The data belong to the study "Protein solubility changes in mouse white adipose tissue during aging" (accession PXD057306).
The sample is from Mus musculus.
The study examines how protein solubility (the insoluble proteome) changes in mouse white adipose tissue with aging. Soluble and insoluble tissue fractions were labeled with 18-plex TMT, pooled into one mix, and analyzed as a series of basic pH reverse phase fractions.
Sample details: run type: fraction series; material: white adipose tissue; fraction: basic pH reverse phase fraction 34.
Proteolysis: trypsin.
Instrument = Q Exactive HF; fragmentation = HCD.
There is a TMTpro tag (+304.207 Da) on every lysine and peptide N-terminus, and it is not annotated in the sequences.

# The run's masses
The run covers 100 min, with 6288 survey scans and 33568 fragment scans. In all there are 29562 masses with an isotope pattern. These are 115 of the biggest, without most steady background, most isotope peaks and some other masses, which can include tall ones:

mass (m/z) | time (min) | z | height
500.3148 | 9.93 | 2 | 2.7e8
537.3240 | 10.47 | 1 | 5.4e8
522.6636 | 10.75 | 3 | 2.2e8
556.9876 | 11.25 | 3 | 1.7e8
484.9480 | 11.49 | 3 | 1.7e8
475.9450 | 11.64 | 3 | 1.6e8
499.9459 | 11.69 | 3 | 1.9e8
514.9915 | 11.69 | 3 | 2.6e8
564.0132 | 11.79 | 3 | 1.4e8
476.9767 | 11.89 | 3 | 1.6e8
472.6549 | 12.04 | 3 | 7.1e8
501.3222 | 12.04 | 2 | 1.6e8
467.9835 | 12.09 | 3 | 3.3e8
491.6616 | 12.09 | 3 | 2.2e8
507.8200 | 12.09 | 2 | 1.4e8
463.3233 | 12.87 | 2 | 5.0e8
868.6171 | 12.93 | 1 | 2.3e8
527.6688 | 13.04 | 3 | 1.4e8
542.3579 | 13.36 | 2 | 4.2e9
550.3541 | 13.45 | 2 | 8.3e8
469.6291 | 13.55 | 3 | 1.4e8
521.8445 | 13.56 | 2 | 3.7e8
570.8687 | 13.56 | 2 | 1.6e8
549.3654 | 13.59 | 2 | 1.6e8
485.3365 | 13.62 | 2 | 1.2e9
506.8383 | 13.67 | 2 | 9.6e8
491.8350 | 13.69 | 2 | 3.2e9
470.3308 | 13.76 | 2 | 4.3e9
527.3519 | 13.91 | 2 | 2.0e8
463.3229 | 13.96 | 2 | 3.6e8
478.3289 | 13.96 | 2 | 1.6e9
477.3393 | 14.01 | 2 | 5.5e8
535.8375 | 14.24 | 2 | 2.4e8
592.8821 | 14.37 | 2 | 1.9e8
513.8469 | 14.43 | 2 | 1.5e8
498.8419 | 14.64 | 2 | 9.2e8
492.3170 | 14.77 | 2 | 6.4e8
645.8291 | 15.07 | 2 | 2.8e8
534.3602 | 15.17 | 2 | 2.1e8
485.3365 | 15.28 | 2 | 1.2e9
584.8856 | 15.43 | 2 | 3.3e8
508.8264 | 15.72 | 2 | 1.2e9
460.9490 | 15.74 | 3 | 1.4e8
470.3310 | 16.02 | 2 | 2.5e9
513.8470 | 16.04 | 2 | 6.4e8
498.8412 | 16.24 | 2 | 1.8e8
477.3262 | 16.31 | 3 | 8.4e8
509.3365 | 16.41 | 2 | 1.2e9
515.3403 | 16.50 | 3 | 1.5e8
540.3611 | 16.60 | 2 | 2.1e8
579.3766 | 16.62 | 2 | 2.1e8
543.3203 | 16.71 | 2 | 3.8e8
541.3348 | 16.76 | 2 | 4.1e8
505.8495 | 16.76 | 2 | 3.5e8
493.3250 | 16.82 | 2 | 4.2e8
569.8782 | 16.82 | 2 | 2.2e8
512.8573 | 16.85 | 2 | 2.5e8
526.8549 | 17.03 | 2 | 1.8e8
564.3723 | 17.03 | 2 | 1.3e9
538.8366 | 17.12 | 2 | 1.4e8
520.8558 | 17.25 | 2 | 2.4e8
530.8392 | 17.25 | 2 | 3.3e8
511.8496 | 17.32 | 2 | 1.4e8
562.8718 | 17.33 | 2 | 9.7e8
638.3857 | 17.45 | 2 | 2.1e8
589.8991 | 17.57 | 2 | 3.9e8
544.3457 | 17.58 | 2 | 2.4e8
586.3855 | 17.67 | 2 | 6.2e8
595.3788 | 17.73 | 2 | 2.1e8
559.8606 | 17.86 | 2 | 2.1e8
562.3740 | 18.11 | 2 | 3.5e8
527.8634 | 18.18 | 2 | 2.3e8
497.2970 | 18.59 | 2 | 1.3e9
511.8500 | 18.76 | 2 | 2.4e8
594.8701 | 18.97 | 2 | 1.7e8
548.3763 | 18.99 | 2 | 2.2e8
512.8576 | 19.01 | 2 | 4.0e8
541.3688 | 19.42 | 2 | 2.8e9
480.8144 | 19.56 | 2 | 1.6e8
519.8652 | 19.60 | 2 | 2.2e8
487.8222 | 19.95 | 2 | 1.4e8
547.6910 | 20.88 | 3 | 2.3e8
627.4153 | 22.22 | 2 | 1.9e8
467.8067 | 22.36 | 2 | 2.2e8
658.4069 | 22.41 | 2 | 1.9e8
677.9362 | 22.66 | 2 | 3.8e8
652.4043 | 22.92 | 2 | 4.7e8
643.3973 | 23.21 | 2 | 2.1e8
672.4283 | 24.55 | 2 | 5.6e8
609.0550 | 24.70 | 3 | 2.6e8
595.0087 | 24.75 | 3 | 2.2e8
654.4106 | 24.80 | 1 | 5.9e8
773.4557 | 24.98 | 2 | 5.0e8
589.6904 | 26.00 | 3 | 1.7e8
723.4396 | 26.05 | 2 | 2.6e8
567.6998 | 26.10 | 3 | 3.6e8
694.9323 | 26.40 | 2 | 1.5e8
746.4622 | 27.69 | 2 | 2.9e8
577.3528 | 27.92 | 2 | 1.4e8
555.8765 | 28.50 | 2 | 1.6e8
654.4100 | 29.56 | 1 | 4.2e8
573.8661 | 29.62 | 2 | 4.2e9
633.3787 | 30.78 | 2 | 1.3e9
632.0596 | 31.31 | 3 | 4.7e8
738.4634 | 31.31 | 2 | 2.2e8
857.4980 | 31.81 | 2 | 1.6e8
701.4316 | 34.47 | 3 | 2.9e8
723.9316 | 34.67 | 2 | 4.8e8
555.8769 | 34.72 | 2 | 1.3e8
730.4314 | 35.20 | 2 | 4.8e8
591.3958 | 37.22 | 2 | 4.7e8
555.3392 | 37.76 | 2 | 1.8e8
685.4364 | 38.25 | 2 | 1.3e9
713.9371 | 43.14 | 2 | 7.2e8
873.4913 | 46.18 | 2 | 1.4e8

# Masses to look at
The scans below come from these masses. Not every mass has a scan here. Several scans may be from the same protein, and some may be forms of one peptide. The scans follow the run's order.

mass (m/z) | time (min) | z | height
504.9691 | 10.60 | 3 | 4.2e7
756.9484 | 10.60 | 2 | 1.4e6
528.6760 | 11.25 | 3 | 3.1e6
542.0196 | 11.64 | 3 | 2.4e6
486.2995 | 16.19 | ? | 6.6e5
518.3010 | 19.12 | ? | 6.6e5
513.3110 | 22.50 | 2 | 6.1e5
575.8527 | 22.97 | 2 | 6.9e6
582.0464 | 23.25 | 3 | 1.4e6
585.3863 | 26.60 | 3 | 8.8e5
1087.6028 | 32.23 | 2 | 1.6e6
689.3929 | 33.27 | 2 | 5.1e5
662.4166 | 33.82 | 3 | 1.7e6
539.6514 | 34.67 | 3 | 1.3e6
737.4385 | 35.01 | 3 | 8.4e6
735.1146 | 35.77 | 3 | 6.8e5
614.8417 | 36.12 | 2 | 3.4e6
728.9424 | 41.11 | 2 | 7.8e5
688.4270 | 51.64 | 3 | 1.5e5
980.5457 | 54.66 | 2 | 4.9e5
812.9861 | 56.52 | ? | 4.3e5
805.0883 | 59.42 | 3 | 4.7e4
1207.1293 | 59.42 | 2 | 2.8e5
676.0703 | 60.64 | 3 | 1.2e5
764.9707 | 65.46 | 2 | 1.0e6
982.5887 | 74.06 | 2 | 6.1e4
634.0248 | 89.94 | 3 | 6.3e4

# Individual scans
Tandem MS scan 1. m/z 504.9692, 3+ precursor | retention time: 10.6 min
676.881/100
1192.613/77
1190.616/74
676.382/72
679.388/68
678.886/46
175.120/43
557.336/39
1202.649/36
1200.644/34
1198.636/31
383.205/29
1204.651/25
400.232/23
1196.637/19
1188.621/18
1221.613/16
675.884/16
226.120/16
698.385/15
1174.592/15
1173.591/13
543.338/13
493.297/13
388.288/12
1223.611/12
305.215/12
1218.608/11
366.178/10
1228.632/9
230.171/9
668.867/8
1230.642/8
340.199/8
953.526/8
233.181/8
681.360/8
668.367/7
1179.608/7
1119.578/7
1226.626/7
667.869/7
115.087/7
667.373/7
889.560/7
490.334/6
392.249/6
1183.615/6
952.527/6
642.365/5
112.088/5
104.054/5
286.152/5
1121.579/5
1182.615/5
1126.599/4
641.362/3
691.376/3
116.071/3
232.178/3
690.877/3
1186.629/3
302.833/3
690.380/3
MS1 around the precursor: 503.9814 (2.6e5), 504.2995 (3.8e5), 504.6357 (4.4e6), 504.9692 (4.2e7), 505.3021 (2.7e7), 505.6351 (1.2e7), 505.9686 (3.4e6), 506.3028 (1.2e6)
Putative peptide: STMGKPQR - confident, 99%
Source protein: Large ribosomal subunit protein uL1 (Rpl10a, P53026)
Ion assignments:
104.054	Imm-M
112.088	Imm-R-NH3
175.120	y1+
286.152	y2-NH3+
305.215	tag ion
383.205	y3-NH3+
392.249	b1+
400.232	y3+
493.297	b2+
557.336	b5++
681.360	b4+
889.560	y5+

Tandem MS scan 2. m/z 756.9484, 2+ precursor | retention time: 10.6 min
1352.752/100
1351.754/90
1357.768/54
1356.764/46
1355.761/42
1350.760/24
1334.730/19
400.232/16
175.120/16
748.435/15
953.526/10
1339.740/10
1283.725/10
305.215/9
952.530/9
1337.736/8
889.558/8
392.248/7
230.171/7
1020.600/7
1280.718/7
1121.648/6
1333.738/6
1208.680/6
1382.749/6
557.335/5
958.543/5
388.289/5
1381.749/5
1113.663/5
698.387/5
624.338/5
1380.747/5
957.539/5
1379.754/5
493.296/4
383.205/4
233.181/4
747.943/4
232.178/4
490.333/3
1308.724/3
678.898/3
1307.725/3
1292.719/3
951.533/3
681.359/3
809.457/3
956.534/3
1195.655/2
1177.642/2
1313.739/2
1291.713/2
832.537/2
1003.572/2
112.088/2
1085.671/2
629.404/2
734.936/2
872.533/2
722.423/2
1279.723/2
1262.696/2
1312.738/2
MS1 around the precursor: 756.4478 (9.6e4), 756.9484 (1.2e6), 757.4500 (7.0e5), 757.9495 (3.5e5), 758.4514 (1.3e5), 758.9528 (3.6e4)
Same neutral mass as scan 1, in a different charge state and at about the same time. Recurring here: that scan's b1+, b2+, b4+, b5++, y1+, y3+ and y5+.
Putative peptide: STMGKPQR - confident, 99%
Source protein: Large ribosomal subunit protein uL1 (Rpl10a, P53026)
Ion assignments:
112.088	Imm-R-NH3
175.120	y1+
305.215	tag ion
383.205	y3-NH3+
392.248	b1+
400.232	y3+
493.296	b2+
557.335	b5++
624.338	b3+
681.359	b4+
747.943	parent-H2O++
748.435	parent-NH3++
832.537	y4+
872.533	y5-NH3+
889.558	y5+
1003.572	y6-NH3+
1020.600	y6+
1085.671	a5+
1113.663	b5+
1121.648	y7+

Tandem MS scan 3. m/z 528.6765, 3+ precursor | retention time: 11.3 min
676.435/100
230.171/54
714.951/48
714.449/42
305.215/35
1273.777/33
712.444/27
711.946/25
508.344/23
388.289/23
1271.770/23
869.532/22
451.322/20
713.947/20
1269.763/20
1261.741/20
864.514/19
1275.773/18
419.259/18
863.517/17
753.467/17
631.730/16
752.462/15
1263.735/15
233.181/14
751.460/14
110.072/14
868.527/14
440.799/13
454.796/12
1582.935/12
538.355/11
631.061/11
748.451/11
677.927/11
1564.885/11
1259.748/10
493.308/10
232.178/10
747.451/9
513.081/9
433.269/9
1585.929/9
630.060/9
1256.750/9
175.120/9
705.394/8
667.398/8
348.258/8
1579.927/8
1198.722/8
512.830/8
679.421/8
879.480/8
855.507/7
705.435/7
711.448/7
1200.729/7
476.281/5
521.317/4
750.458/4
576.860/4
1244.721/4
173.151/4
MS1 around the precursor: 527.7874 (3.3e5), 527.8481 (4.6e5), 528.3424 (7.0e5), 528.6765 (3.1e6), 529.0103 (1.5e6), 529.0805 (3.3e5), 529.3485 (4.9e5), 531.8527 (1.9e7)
Putative peptide: NGKPAGK - probable, 95%
Source protein: Copine-3 (Cpne3, Q8BT60)
Ion assignments:
305.215	tag ion
419.259	b1+
451.322	y1+
454.796	b3++
476.281	b2+
508.344	y2+
676.435	y4+

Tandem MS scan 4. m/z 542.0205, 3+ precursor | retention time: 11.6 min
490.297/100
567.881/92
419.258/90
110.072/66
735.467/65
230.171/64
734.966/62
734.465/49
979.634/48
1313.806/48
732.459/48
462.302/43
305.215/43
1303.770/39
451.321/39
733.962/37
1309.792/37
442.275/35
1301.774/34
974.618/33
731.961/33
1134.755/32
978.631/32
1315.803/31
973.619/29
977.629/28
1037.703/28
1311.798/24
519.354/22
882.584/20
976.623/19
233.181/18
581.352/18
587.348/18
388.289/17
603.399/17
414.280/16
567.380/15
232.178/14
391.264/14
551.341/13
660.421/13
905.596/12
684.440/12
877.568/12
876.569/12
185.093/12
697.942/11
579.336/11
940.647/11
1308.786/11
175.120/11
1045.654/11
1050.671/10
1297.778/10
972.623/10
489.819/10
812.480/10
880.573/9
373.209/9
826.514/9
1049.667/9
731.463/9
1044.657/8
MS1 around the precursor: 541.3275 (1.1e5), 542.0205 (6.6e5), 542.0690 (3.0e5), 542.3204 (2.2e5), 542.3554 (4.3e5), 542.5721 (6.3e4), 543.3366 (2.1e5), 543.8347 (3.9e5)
Putative peptide: NAPPGKK - confident, 99%
Source protein: Type 1 phosphatidylinositol 4,5-bisphosphate 4-phosphatase (Pip4p1, Q3TWL2)
Ion assignments:
305.215	tag ion
391.264	a1+
419.258	b1+
451.321	y1+
462.302	a2+
490.297	b2+
519.354	y4++
567.881	y5++
587.348	b3+
603.399	y6++
684.440	internal PPGK
940.647	y3+
1037.703	y4+
1134.755	y5+

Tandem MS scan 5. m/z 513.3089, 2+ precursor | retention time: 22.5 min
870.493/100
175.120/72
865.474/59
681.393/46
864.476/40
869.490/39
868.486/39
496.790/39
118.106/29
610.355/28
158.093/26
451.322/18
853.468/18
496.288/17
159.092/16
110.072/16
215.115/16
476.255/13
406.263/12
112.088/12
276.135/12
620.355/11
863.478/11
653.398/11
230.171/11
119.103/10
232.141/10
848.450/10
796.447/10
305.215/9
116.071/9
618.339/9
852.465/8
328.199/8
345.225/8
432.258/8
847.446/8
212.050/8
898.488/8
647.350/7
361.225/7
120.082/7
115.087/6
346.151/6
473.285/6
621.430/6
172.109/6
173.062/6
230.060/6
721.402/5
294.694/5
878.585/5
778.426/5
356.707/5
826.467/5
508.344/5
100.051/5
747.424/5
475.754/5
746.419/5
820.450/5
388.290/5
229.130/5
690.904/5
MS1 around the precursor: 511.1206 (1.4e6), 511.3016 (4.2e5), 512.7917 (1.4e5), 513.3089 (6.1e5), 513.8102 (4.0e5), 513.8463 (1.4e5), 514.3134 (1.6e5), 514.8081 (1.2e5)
Putative peptide: TFGAIGR - confident, 99%
Source protein: Pancreatic triacylglycerol lipase (Pnlip, Q6P8U6)
Ion assignments:
112.088	Imm-R-NH3
120.082	Imm-F
158.093	y1-NH3+
175.120	y1+
215.115	y2-NH3+
232.141	y2+
276.135	internal FGA
305.215	tag ion
328.199	y3-NH3+
345.225	y3+
406.263	b1+
473.285	y5+
610.355	b3+
620.355	y6+
653.398	a4+
681.393	b4+

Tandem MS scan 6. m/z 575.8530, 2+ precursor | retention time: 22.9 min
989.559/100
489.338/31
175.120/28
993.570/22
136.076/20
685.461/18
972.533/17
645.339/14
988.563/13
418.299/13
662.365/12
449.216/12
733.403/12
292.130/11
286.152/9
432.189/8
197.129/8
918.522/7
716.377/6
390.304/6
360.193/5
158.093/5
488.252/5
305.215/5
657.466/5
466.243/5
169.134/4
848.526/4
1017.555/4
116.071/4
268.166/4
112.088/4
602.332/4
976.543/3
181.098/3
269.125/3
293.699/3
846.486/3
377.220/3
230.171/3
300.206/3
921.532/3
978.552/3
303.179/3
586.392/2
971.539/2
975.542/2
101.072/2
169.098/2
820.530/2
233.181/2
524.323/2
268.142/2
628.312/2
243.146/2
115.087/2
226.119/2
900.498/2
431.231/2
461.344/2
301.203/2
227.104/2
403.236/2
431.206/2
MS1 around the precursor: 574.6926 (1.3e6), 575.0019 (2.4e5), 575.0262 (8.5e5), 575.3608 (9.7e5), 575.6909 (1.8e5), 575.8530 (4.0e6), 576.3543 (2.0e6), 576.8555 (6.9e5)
Putative peptide: LAPVYQR - confident, 99%
Source protein: Transforming growth factor-beta-induced protein ig-h3 (Tgfbi, P82198)
Ion assignments:
101.072	Imm-Q
112.088	Imm-R-NH3
136.076	Imm-Y
158.093	y1-NH3+
169.098	internal AP
169.134	internal PV-CO
175.120	y1+
197.129	internal PV
268.166	internal APV
286.152	y2-NH3+
292.130	internal YQ
303.179	y2+
305.215	tag ion
360.193	internal PVY
390.304	a1+
418.299	b1+
431.231	internal APVY
449.216	y3-NH3+
461.344	a2+
466.243	y3+
488.252	internal PVYQ
489.338	b2+
586.392	b3+
645.339	y5-NH3+
657.466	a4+
662.365	y5+
685.461	b4+
716.377	y6-NH3+
733.403	y6+
820.530	a5+
848.526	b5+

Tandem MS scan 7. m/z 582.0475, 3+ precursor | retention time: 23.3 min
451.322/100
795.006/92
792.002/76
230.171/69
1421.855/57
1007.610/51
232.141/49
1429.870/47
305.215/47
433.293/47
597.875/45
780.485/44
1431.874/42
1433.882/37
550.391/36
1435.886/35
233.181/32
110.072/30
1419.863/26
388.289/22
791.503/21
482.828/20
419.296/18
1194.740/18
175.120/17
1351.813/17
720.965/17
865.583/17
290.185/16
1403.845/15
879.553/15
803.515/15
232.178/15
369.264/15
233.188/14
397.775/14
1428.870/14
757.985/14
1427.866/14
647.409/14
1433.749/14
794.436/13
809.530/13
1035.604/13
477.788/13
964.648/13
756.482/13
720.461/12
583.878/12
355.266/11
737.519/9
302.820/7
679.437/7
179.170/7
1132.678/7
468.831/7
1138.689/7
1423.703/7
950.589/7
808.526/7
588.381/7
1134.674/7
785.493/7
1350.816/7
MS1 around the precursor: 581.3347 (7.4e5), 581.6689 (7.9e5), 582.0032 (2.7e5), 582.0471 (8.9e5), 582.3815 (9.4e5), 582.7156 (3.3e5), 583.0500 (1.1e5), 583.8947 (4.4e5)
Putative peptide: KGAVTEVK - confident, 99%
Source protein: Cathepsin F (Ctsf, Q9R013)
Ion assignments:
305.215	tag ion
369.264	b1++
397.775	b2++
433.293	b3++
451.322	y1+
482.828	b4++
550.391	y2+
597.875	b6++
647.409	b7++
679.437	y3+
737.519	b1+
780.485	y4+
865.583	b3+
879.553	y5+
950.589	y6+
964.648	b4+
1007.610	y7+
1194.740	b6+

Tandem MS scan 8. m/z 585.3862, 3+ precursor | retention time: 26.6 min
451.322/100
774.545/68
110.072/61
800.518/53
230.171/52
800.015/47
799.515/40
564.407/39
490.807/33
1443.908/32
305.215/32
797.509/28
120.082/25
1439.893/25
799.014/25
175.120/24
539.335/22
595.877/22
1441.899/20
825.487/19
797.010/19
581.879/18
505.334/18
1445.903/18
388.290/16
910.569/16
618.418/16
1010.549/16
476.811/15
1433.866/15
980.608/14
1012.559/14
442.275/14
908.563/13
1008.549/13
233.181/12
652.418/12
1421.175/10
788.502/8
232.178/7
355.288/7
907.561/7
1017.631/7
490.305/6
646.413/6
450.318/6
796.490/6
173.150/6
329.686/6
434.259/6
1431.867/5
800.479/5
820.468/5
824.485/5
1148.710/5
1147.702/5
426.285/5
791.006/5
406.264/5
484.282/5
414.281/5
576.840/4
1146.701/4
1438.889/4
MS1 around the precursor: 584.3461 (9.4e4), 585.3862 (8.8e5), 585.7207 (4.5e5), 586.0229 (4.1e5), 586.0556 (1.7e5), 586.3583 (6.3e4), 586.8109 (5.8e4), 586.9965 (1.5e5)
Putative peptide: KNEPIIK - confident, 99%
Source protein: Protein transport protein Sec31A (Sec31a, Q3UPL0) (or a close relative)
Ion assignments:
305.215	tag ion
426.285	b2++
451.322	y1+
490.807	b3++
539.335	b4++
564.407	y2+
595.877	b5++
652.418	b6++
774.545	y4+
980.608	b3+
1017.631	y6+

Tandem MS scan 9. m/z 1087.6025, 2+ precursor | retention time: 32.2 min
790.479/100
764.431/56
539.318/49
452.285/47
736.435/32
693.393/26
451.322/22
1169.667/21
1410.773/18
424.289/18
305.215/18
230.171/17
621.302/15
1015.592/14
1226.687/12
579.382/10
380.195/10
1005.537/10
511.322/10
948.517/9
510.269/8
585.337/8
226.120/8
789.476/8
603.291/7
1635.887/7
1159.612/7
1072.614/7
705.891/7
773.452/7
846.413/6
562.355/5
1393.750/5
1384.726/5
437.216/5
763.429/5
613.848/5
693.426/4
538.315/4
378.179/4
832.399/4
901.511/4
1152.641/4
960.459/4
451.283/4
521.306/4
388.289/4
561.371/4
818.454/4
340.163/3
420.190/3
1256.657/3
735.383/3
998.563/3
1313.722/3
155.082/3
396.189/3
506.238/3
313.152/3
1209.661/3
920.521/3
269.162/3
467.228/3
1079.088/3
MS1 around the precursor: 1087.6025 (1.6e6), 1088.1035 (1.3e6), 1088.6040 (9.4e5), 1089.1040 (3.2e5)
Putative peptide: FSPGAPSGPGPQPNQK - confident, 99%
Source protein: Zyxin (Zyx, Q62523)
Ion assignments:
155.082	internal PG
226.120	internal PQ
305.215	tag ion
313.152	internal SPGA
340.163	internal QPN
380.195	internal PGPQ
396.189	internal PSGPG
424.289	a1+
437.216	internal PQPN
451.322	y1+
452.285	b1+
467.228	internal PGAPSG
511.322	a2+
521.306	b2-H2O+
539.318	b2+
561.371	y2-H2O+
562.355	y2-NH3+
579.382	y2+
585.337	y8++
613.848	y9++
693.393	b4+
693.426	y3+
705.891	y11++
736.435	a5+
764.431	b5+
773.452	y4-NH3+
790.479	y4+
818.454	y14++
901.511	y5-NH3+
920.521	a7+
948.517	b7+
998.563	y6-NH3+
1005.537	b8+
1015.592	y6+
1072.614	y7+
1079.088	parent-NH3++
1152.641	y8-NH3+
1159.612	b10+
1169.667	y8+
1209.661	y9-NH3+
1226.687	y9+
1256.657	b11+
1313.722	y10+
1384.726	b12+
1393.750	y11-NH3+
1410.773	y11+
1635.887	y14+

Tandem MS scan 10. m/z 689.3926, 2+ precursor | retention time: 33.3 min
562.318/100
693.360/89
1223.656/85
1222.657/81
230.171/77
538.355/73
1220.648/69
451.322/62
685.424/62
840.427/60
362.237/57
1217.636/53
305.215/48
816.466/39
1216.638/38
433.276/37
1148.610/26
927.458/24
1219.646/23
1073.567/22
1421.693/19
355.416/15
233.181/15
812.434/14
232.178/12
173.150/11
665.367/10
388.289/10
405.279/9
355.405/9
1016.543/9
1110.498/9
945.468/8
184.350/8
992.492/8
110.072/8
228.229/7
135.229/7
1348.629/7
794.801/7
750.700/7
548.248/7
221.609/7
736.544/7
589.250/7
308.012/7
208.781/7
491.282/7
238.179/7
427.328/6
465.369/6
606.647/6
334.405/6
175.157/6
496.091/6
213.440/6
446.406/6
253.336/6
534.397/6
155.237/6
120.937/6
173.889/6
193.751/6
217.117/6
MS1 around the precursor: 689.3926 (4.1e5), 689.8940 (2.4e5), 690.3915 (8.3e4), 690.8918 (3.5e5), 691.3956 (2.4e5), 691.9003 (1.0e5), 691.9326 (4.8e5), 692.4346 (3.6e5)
Putative peptide: GAEMFSK - confident, 99%
Source protein: DCC-interacting protein 13-beta (Appl2, Q8K3G9)
Ion assignments:
305.215	tag ion
362.237	b1+
405.279	a2+
433.276	b2+
451.322	y1+
538.355	y2+
562.318	b3+
665.367	a4+
685.424	y3+
693.360	b4+
812.434	a5+
816.466	y4+
840.427	b5+
927.458	b6+
1016.543	y6+

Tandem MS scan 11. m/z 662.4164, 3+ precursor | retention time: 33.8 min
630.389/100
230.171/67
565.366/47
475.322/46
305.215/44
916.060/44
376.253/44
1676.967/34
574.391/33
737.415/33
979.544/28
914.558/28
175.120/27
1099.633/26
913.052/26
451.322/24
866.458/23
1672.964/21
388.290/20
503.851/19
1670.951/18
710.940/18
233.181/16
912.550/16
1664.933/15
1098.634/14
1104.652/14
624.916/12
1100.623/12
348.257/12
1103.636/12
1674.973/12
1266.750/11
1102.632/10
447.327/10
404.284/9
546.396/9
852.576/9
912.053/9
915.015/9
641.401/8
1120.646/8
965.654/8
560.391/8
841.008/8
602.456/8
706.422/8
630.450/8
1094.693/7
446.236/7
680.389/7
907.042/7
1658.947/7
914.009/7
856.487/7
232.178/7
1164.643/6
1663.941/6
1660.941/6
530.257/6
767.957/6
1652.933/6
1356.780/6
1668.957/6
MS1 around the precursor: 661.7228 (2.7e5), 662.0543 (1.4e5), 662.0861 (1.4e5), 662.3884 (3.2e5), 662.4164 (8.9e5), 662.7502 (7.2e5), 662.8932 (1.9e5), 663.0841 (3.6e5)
Putative peptide: AVVKLEGDNK - confident, 99%
Source protein: Fatty acid-binding protein, liver (Fabp1, P12710)
Ion assignments:
305.215	tag ion
348.257	a1+
376.253	b1+
447.327	a2+
451.322	y1+
475.322	b2+
503.851	b4++
546.396	a3+
560.391	b5++
565.366	y2+
574.391	b3+
624.916	b6++
680.389	y3+
706.422	y7++
710.940	b8++
737.415	y4+
767.957	b9++
866.458	y5+
979.544	y6+

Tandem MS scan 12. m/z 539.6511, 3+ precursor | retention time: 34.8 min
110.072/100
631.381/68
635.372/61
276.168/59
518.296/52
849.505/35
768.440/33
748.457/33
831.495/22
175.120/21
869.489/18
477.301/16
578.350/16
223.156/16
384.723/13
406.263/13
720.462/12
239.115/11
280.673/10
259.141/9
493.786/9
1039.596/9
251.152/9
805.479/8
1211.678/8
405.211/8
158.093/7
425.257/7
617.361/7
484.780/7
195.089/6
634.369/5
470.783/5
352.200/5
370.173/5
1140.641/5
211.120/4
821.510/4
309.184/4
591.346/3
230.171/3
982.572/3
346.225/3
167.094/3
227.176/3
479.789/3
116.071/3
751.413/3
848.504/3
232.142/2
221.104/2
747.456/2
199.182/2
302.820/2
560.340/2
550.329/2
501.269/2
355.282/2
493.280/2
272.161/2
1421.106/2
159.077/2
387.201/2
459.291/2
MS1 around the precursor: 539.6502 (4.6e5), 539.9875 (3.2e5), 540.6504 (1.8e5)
Putative peptide: TATGLTHIIETR - confident, 99%
Source protein: Intermembrane lipid transfer protein VPS13C (Vps13c, Q8BX70)
Ion assignments:
110.072	Imm-H
158.093	y1-NH3+
159.077	internal TG
175.120	y1+
199.182	internal II-CO
211.120	internal TH-CO
221.104	internal TH-H2O
223.156	internal HI-CO
227.176	internal II
239.115	internal TH
251.152	internal HI
259.141	y2-NH3+
272.161	internal TGL
276.168	y2+
352.200	internal LTH
384.723	y6++
387.201	y3-H2O+
405.211	y3+
406.263	b1+
459.291	b2-H2O+
477.301	b2+
484.780	b7-H2O++
493.280	internal HIIE
493.786	b7++
501.269	y4-NH3+
518.296	y4+
550.329	b8++
560.340	b3-H2O+
578.350	b3+
617.361	b4-H2O+
631.381	y5+
635.372	b4+
720.462	a5+
748.457	b5+
751.413	y6-NH3+
768.440	y6+
821.510	a6+
831.495	b6-H2O+
849.505	b6+
869.489	y7+
982.572	y8+
1039.596	y9+
1140.641	y10+
1211.678	y11+

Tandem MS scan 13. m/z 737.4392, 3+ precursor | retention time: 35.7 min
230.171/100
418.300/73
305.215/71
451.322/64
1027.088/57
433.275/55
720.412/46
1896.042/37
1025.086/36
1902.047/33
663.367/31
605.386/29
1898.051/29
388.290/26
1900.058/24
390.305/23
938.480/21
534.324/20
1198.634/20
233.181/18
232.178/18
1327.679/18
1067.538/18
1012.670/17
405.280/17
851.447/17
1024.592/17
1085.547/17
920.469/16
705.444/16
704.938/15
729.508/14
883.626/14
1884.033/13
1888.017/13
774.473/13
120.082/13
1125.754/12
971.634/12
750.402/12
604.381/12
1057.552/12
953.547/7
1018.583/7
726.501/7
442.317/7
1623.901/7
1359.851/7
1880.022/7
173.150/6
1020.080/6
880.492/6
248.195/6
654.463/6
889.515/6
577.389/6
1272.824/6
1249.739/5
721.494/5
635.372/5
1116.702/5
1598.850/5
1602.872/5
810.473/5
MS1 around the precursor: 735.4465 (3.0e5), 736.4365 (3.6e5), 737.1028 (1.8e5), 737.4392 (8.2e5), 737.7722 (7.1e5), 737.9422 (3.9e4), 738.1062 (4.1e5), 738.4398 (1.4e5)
Putative peptide: QTESTSFLEKK - confident, 99%
Source protein: Proteasome subunit alpha type-6 (Psma6, Q9QUM9)
Ion assignments:
120.082	Imm-F
305.215	tag ion
405.280	a1+
433.275	b1+
442.317	y2++
451.322	y1+
534.324	b2+
635.372	a3+
663.367	b3+
750.402	b4+
774.473	y8++
851.447	b5+
880.492	b10++
883.626	y2+
889.515	y10++
920.469	b6-H2O+
938.480	b6+
1012.670	y3+
1057.552	a7+
1067.538	b7-H2O+
1085.547	b7+
1125.754	y4+
1198.634	b8+
1272.824	y5+
1327.679	b9+
1359.851	y6+

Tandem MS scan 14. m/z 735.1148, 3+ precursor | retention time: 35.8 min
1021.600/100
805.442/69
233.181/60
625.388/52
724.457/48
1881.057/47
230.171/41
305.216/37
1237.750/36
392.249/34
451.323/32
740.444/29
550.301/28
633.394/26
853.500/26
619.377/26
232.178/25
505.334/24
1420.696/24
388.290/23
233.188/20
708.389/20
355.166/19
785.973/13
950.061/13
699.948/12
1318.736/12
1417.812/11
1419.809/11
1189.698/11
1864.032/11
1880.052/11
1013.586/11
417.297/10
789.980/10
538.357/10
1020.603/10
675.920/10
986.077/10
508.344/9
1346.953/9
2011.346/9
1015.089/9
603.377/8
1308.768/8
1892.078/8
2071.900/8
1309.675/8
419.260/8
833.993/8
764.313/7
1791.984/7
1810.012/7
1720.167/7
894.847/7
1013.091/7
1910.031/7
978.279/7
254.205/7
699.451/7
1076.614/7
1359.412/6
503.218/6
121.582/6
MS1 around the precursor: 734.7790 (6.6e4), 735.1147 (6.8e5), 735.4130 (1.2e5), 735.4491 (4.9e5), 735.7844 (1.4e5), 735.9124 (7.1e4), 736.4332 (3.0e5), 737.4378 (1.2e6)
Putative peptide: SLQGDKLEVSSK - confident, 99%
Source protein: Transforming growth factor-beta-induced protein ig-h3 (Tgfbi, P82198)
Ion assignments:
305.216	tag ion
392.249	b1+
451.323	y1+
505.334	b2+
538.357	y2+
619.377	b6++
625.388	y3+
633.394	b3+
675.920	b7++
699.948	y7++
724.457	y4+
740.444	b8++
785.973	y9++
789.980	b9++
805.442	b5+
853.500	y5+
1237.750	b6+

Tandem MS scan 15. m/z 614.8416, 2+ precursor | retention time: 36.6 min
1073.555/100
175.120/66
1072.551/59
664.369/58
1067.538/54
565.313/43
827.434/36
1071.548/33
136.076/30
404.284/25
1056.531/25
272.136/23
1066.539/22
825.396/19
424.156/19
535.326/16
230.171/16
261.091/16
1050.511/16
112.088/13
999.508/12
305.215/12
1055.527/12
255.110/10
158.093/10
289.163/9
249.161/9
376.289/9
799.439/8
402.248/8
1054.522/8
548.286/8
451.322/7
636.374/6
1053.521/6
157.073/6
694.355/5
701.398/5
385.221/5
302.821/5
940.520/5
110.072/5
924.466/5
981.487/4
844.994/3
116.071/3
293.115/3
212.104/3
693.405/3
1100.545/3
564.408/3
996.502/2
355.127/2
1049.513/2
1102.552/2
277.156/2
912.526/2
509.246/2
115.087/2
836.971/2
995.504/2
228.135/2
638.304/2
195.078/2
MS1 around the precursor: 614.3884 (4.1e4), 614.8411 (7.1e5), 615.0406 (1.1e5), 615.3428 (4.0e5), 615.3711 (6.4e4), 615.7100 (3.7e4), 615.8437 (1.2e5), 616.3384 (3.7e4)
Putative peptide: VMEYINR - confident, 99%
Source protein: Clathrin heavy chain 1 (Cltc, Q68FD5)
Ion assignments:
112.088	Imm-R-NH3
136.076	Imm-Y
158.093	y1-NH3+
175.120	y1+
228.135	internal IN
249.161	internal YI-CO
261.091	internal ME
272.136	y2-NH3+
277.156	internal YI
289.163	y2+
293.115	internal EY
305.215	tag ion
376.289	a1+
385.221	y3-NH3+
402.248	y3+
404.284	b1+
424.156	internal MEY
535.326	b2+
548.286	y4-NH3+
565.313	y4+
636.374	a3+
664.369	b3+
694.355	y5+
799.439	a4+
825.396	y6+
827.434	b4+
912.526	a5+
940.520	b5+

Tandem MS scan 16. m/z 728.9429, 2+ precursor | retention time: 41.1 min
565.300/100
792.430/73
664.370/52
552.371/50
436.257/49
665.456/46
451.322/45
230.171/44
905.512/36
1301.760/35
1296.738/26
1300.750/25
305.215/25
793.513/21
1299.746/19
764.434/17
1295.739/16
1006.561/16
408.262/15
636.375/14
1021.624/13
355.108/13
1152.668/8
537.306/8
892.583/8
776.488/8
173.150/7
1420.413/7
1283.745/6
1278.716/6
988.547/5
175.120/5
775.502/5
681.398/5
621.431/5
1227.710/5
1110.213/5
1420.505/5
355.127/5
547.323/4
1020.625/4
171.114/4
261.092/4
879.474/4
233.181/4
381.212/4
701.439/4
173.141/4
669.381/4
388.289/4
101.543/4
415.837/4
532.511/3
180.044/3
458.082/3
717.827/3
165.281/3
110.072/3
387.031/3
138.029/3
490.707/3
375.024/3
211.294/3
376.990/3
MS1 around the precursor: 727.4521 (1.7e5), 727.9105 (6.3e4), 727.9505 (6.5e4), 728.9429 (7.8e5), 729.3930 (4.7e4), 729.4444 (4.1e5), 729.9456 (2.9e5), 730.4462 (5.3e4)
Putative peptide: MEVQLTK - confident, 99%
Source protein: Intermembrane lipid transfer protein VPS13C (Vps13c, Q8BX70)
Ion assignments:
305.215	tag ion
408.262	a1+
436.257	b1+
451.322	y1+
537.306	a2+
552.371	y2+
565.300	b2+
636.375	a3+
664.370	b3+
665.456	y3+
764.434	a4+
775.502	y4-H2O+
776.488	y4-NH3+
792.430	b4+
793.513	y4+
892.583	y5+
905.512	b5+
988.547	b6-H2O+
1006.561	b6+
1021.624	y6+

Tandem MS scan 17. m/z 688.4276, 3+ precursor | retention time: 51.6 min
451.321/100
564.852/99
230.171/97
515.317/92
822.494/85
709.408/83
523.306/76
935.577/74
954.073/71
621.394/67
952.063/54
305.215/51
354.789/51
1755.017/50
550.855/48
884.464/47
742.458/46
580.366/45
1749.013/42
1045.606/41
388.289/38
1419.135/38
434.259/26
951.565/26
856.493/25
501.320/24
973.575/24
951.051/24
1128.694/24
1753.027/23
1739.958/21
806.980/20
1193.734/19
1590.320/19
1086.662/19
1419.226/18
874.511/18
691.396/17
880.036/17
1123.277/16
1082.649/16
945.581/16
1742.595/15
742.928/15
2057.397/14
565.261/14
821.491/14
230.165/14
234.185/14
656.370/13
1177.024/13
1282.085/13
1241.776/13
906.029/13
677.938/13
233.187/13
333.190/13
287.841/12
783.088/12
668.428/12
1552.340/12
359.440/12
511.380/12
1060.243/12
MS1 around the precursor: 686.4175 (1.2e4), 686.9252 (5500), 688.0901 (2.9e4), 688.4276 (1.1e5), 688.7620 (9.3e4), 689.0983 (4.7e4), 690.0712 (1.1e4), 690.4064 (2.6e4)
Putative peptide: EKYVLLEEK - confident, 99%
Source protein: Alpha-2-macroglobulin receptor-associated protein (Lrpap1, P55302)
Ion assignments:
305.215	tag ion
434.259	b1+
451.321	y1+
515.317	b3++
564.852	b4++
580.366	y2+
621.394	b5++
677.938	b6++
691.396	y3-H2O+
709.408	y3+
742.458	b7++
806.980	b8++
822.494	y4+
935.577	y5+
1128.694	b4+
1241.776	b5+

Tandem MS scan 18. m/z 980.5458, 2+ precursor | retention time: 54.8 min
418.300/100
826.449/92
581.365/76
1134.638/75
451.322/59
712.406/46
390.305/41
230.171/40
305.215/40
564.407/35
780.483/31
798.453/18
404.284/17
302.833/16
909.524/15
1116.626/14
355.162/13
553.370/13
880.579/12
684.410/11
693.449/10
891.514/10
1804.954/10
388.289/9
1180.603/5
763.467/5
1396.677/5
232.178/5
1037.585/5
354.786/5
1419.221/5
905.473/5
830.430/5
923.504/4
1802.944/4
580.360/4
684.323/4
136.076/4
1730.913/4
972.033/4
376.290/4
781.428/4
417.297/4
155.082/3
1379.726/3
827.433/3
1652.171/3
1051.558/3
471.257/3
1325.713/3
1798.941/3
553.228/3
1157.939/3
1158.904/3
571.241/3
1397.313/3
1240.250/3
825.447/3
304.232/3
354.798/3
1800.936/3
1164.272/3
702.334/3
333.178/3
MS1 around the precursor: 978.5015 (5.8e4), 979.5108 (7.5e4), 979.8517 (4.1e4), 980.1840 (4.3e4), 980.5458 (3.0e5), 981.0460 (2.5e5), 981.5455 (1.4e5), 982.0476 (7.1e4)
Putative peptide: LYMNPGAESELK - confident, 99%
Source protein: Intermembrane lipid transfer protein VPS13C (Vps13c, Q8BX70)
Ion assignments:
136.076	Imm-Y
155.082	internal PG
305.215	tag ion
355.162	internal PGAE
390.305	a1+
418.300	b1+
451.322	y1+
553.370	a2+
564.407	y2+
571.241	internal PGAESE
581.365	b2+
684.410	a3+
693.449	y3+
712.406	b3+
780.483	y4+
798.453	a4+
826.449	b4+
891.514	y5-H2O+
909.524	y5+
923.504	b5+
972.033	parent-NH3++
1037.585	y7+
1051.558	b7+
1116.626	y8-H2O+
1134.638	y8+
1180.603	b8+
1379.726	y10+
1396.677	b10+

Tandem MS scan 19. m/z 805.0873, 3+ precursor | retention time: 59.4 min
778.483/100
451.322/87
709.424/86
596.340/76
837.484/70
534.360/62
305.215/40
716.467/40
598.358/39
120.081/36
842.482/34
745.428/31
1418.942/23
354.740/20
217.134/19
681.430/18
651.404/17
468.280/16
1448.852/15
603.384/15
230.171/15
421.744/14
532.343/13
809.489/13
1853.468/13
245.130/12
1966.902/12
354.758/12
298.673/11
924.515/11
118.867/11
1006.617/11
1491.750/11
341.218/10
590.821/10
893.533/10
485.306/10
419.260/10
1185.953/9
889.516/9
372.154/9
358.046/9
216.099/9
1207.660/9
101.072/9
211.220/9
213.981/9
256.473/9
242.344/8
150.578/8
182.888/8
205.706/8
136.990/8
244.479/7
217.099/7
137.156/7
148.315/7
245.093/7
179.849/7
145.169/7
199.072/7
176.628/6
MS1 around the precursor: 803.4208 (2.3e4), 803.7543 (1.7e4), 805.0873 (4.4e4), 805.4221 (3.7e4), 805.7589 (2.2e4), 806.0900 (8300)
Putative peptide: YQLQSQENFEPFM(ox)K - confident, 99%
Source protein: Fatty acid-binding protein, liver (Fabp1, P12710)
Ion assignments:
101.072	Imm-Q
120.081	Imm-F
216.099	internal QS
217.134	internal PF-CO
245.130	internal PF
305.215	tag ion
372.154	internal QEN
421.744	y4++
451.322	y1+
468.280	b1+
534.360	y2-CH4SO+
596.340	b2+
598.358	y2+
681.430	a3+
709.424	b3+
745.428	y3+
778.483	y4-CH4SO+
809.489	a4+
837.484	b4+
842.482	y4+
924.515	b5+

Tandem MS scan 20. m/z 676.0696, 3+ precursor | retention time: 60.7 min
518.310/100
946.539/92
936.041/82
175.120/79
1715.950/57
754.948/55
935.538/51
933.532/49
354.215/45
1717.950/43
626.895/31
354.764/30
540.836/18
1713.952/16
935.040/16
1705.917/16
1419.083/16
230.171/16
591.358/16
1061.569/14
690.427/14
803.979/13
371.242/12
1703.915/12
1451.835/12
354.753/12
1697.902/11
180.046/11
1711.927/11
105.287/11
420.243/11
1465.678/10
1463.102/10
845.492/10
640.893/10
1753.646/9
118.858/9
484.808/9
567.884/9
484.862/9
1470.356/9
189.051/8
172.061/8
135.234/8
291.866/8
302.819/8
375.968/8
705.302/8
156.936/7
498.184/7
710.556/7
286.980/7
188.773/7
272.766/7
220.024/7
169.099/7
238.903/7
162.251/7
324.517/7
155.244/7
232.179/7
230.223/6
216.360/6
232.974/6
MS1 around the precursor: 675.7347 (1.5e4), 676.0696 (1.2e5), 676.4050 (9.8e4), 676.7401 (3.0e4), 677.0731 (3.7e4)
Putative peptide: DKLDTVVEFPVR - confident, 99%
Source protein: Ubiquitin carboxyl-terminal hydrolase 4 (Usp4, P35123)
Ion assignments:
175.120	y1+
354.215	y3-NH3+
371.242	y3+
420.243	b1+
518.310	y4+
540.836	b4++
591.358	b5++
640.893	b6++
690.427	b7++
754.948	b8++
803.979	y11++
845.492	y7+
946.539	y8+
1061.569	y9+

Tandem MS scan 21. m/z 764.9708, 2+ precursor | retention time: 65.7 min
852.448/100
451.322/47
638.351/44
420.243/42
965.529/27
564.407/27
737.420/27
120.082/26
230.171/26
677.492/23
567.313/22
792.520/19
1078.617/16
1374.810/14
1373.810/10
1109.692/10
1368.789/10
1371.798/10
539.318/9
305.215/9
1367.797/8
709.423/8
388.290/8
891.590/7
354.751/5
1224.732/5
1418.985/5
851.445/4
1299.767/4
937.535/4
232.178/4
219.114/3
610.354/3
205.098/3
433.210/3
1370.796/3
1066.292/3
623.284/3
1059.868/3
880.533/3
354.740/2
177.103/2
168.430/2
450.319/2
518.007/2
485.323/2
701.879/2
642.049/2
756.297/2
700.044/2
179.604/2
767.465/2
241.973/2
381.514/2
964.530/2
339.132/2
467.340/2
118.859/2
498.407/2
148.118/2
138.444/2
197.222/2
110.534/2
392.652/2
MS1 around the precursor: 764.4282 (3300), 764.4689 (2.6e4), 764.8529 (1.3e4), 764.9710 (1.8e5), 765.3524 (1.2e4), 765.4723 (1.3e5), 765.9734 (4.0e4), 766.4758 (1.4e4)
Putative peptide: DFAVDIIK - confident, 99%
Source protein: Inorganic pyrophosphatase (Ppa1, Q9D819)
Ion assignments:
120.082	Imm-F
219.114	internal FA
305.215	tag ion
420.243	b1+
433.210	internal FAVD
451.322	y1+
539.318	a2+
564.407	y2+
567.313	b2+
610.354	a3+
638.351	b3+
677.492	y3+
709.423	a4+
737.420	b4+
792.520	y4+
852.448	b5+
891.590	y5+
937.535	a6+
965.529	b6+
1078.617	b7+
1109.692	y7+

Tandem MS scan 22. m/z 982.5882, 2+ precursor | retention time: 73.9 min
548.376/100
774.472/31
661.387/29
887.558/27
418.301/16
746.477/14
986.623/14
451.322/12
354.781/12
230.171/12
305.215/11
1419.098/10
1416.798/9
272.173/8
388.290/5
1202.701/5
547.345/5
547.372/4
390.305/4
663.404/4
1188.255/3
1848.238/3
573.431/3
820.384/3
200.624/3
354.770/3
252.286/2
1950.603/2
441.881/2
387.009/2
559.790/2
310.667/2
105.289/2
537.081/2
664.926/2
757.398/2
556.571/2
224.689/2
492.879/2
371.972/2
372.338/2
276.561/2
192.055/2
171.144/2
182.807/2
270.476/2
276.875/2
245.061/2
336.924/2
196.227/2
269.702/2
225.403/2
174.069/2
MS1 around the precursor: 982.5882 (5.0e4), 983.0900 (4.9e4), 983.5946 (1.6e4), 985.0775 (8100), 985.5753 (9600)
Putative peptide: LENIIVTDVDPK - confident, 99%
Source protein: Intermembrane lipid transfer protein VPS13C (Vps13c, Q8BX70)
Ion assignments:
305.215	tag ion
390.305	a1+
418.301	b1+
451.322	y1+
547.345	b2+
548.376	y2+
661.387	b3+
663.404	y3+
746.477	a4+
774.472	b4+
887.558	b5+
986.623	b6+
1202.701	b8+
1416.798	b10+

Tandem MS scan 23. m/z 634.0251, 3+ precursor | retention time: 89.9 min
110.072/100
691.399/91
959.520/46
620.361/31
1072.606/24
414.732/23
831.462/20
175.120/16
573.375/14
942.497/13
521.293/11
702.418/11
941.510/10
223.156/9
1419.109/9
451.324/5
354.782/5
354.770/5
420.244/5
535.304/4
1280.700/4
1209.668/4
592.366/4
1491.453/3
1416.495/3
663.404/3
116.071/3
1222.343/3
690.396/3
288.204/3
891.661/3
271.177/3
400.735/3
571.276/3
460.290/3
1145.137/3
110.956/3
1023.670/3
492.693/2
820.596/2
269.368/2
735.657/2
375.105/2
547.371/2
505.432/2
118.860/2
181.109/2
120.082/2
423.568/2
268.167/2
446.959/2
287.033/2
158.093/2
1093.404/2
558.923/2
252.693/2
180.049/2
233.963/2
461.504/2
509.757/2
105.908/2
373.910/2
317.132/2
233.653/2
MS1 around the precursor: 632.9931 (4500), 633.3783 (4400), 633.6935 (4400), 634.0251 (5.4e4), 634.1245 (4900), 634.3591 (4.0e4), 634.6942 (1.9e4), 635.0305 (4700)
Putative peptide: DTVAHIQEELATLR - confident, 99%
Source protein: SUN domain-containing protein 2 (Sun2, Q8BJS4)
Ion assignments:
110.072	Imm-H
158.093	y1-NH3+
175.120	y1+
271.177	y2-NH3+
288.204	y2+
414.732	b5++
420.244	b1+
460.290	y4+
521.293	b2+
535.304	b7++
573.375	y5+
592.366	a3+
620.361	b3+
663.404	a4+
691.399	b4+
702.418	y6+
831.462	y7+
941.510	y8-H2O+
942.497	y8-NH3+
959.520	y8+
1072.606	y9+
1209.668	y10+
1280.700	y11+

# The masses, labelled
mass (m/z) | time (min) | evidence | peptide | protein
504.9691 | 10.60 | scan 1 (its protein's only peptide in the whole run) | STMGKPQR | Rpl10a (rests on one peptide)
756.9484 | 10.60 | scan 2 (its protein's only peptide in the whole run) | STMGKPQR | Rpl10a (rests on one peptide)
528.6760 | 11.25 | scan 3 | NGKPAGK | Cpne3
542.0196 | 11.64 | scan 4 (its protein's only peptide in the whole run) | NAPPGKK | Pip4p1 (rests on one peptide)
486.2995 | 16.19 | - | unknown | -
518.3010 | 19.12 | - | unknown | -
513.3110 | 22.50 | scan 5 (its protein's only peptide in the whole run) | TFGAIGR | Pnlip (rests on one peptide)
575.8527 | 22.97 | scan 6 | LAPVYQR | Tgfbi
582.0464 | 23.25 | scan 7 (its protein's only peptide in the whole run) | KGAVTEVK | Ctsf (rests on one peptide)
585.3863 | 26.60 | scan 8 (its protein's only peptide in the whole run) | KNEPIIK | Sec31a (or a close relative) (rests on one peptide)
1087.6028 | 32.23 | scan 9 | FSPGAPSGPGPQPNQK | Zyx
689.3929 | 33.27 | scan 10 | GAEMFSK | Appl2
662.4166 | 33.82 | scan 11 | AVVKLEGDNK | Fabp1
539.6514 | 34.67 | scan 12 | TATGLTHIIETR | Vps13c
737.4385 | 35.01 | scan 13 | QTESTSFLEKK | Psma6
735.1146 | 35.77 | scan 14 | SLQGDKLEVSSK | Tgfbi
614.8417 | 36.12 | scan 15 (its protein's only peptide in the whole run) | VMEYINR | Cltc (rests on one peptide)
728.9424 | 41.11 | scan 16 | MEVQLTK | Vps13c
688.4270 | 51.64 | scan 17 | EKYVLLEEK | Lrpap1
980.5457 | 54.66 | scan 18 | LYMNPGAESELK | Vps13c
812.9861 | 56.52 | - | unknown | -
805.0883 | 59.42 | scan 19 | YQLQSQENFEPFM(ox)K | Fabp1
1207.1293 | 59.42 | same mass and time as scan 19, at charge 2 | YQLQSQENFEPFM(ox)K | Fabp1
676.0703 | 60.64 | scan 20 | DKLDTVVEFPVR | Usp4
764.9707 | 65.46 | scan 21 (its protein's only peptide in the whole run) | DFAVDIIK | Ppa1 (rests on one peptide)
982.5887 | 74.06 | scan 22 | LENIIVTDVDPK | Vps13c
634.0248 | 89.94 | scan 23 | DTVAHIQEELATLR | Sun2

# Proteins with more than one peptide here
- Scans 6 and 14: 2 peptides of Transforming growth factor-beta-induced protein ig-h3 (Tgfbi, P82198). These scans cover residues 591-602 and 670-676 of its 683 residues.
- Scans 11 and 19: 2 peptides of Fatty acid-binding protein, liver (Fabp1, P12710). These scans cover residues 7-20 and 81-90 of its 127 residues.
- Scans 12, 16, 18 and 22: 4 peptides of Intermembrane lipid transfer protein VPS13C (Vps13c, Q8BX70). These scans cover residues 305-316, 673-684, 1127-1138 and 1290-1296 of its 3748 residues.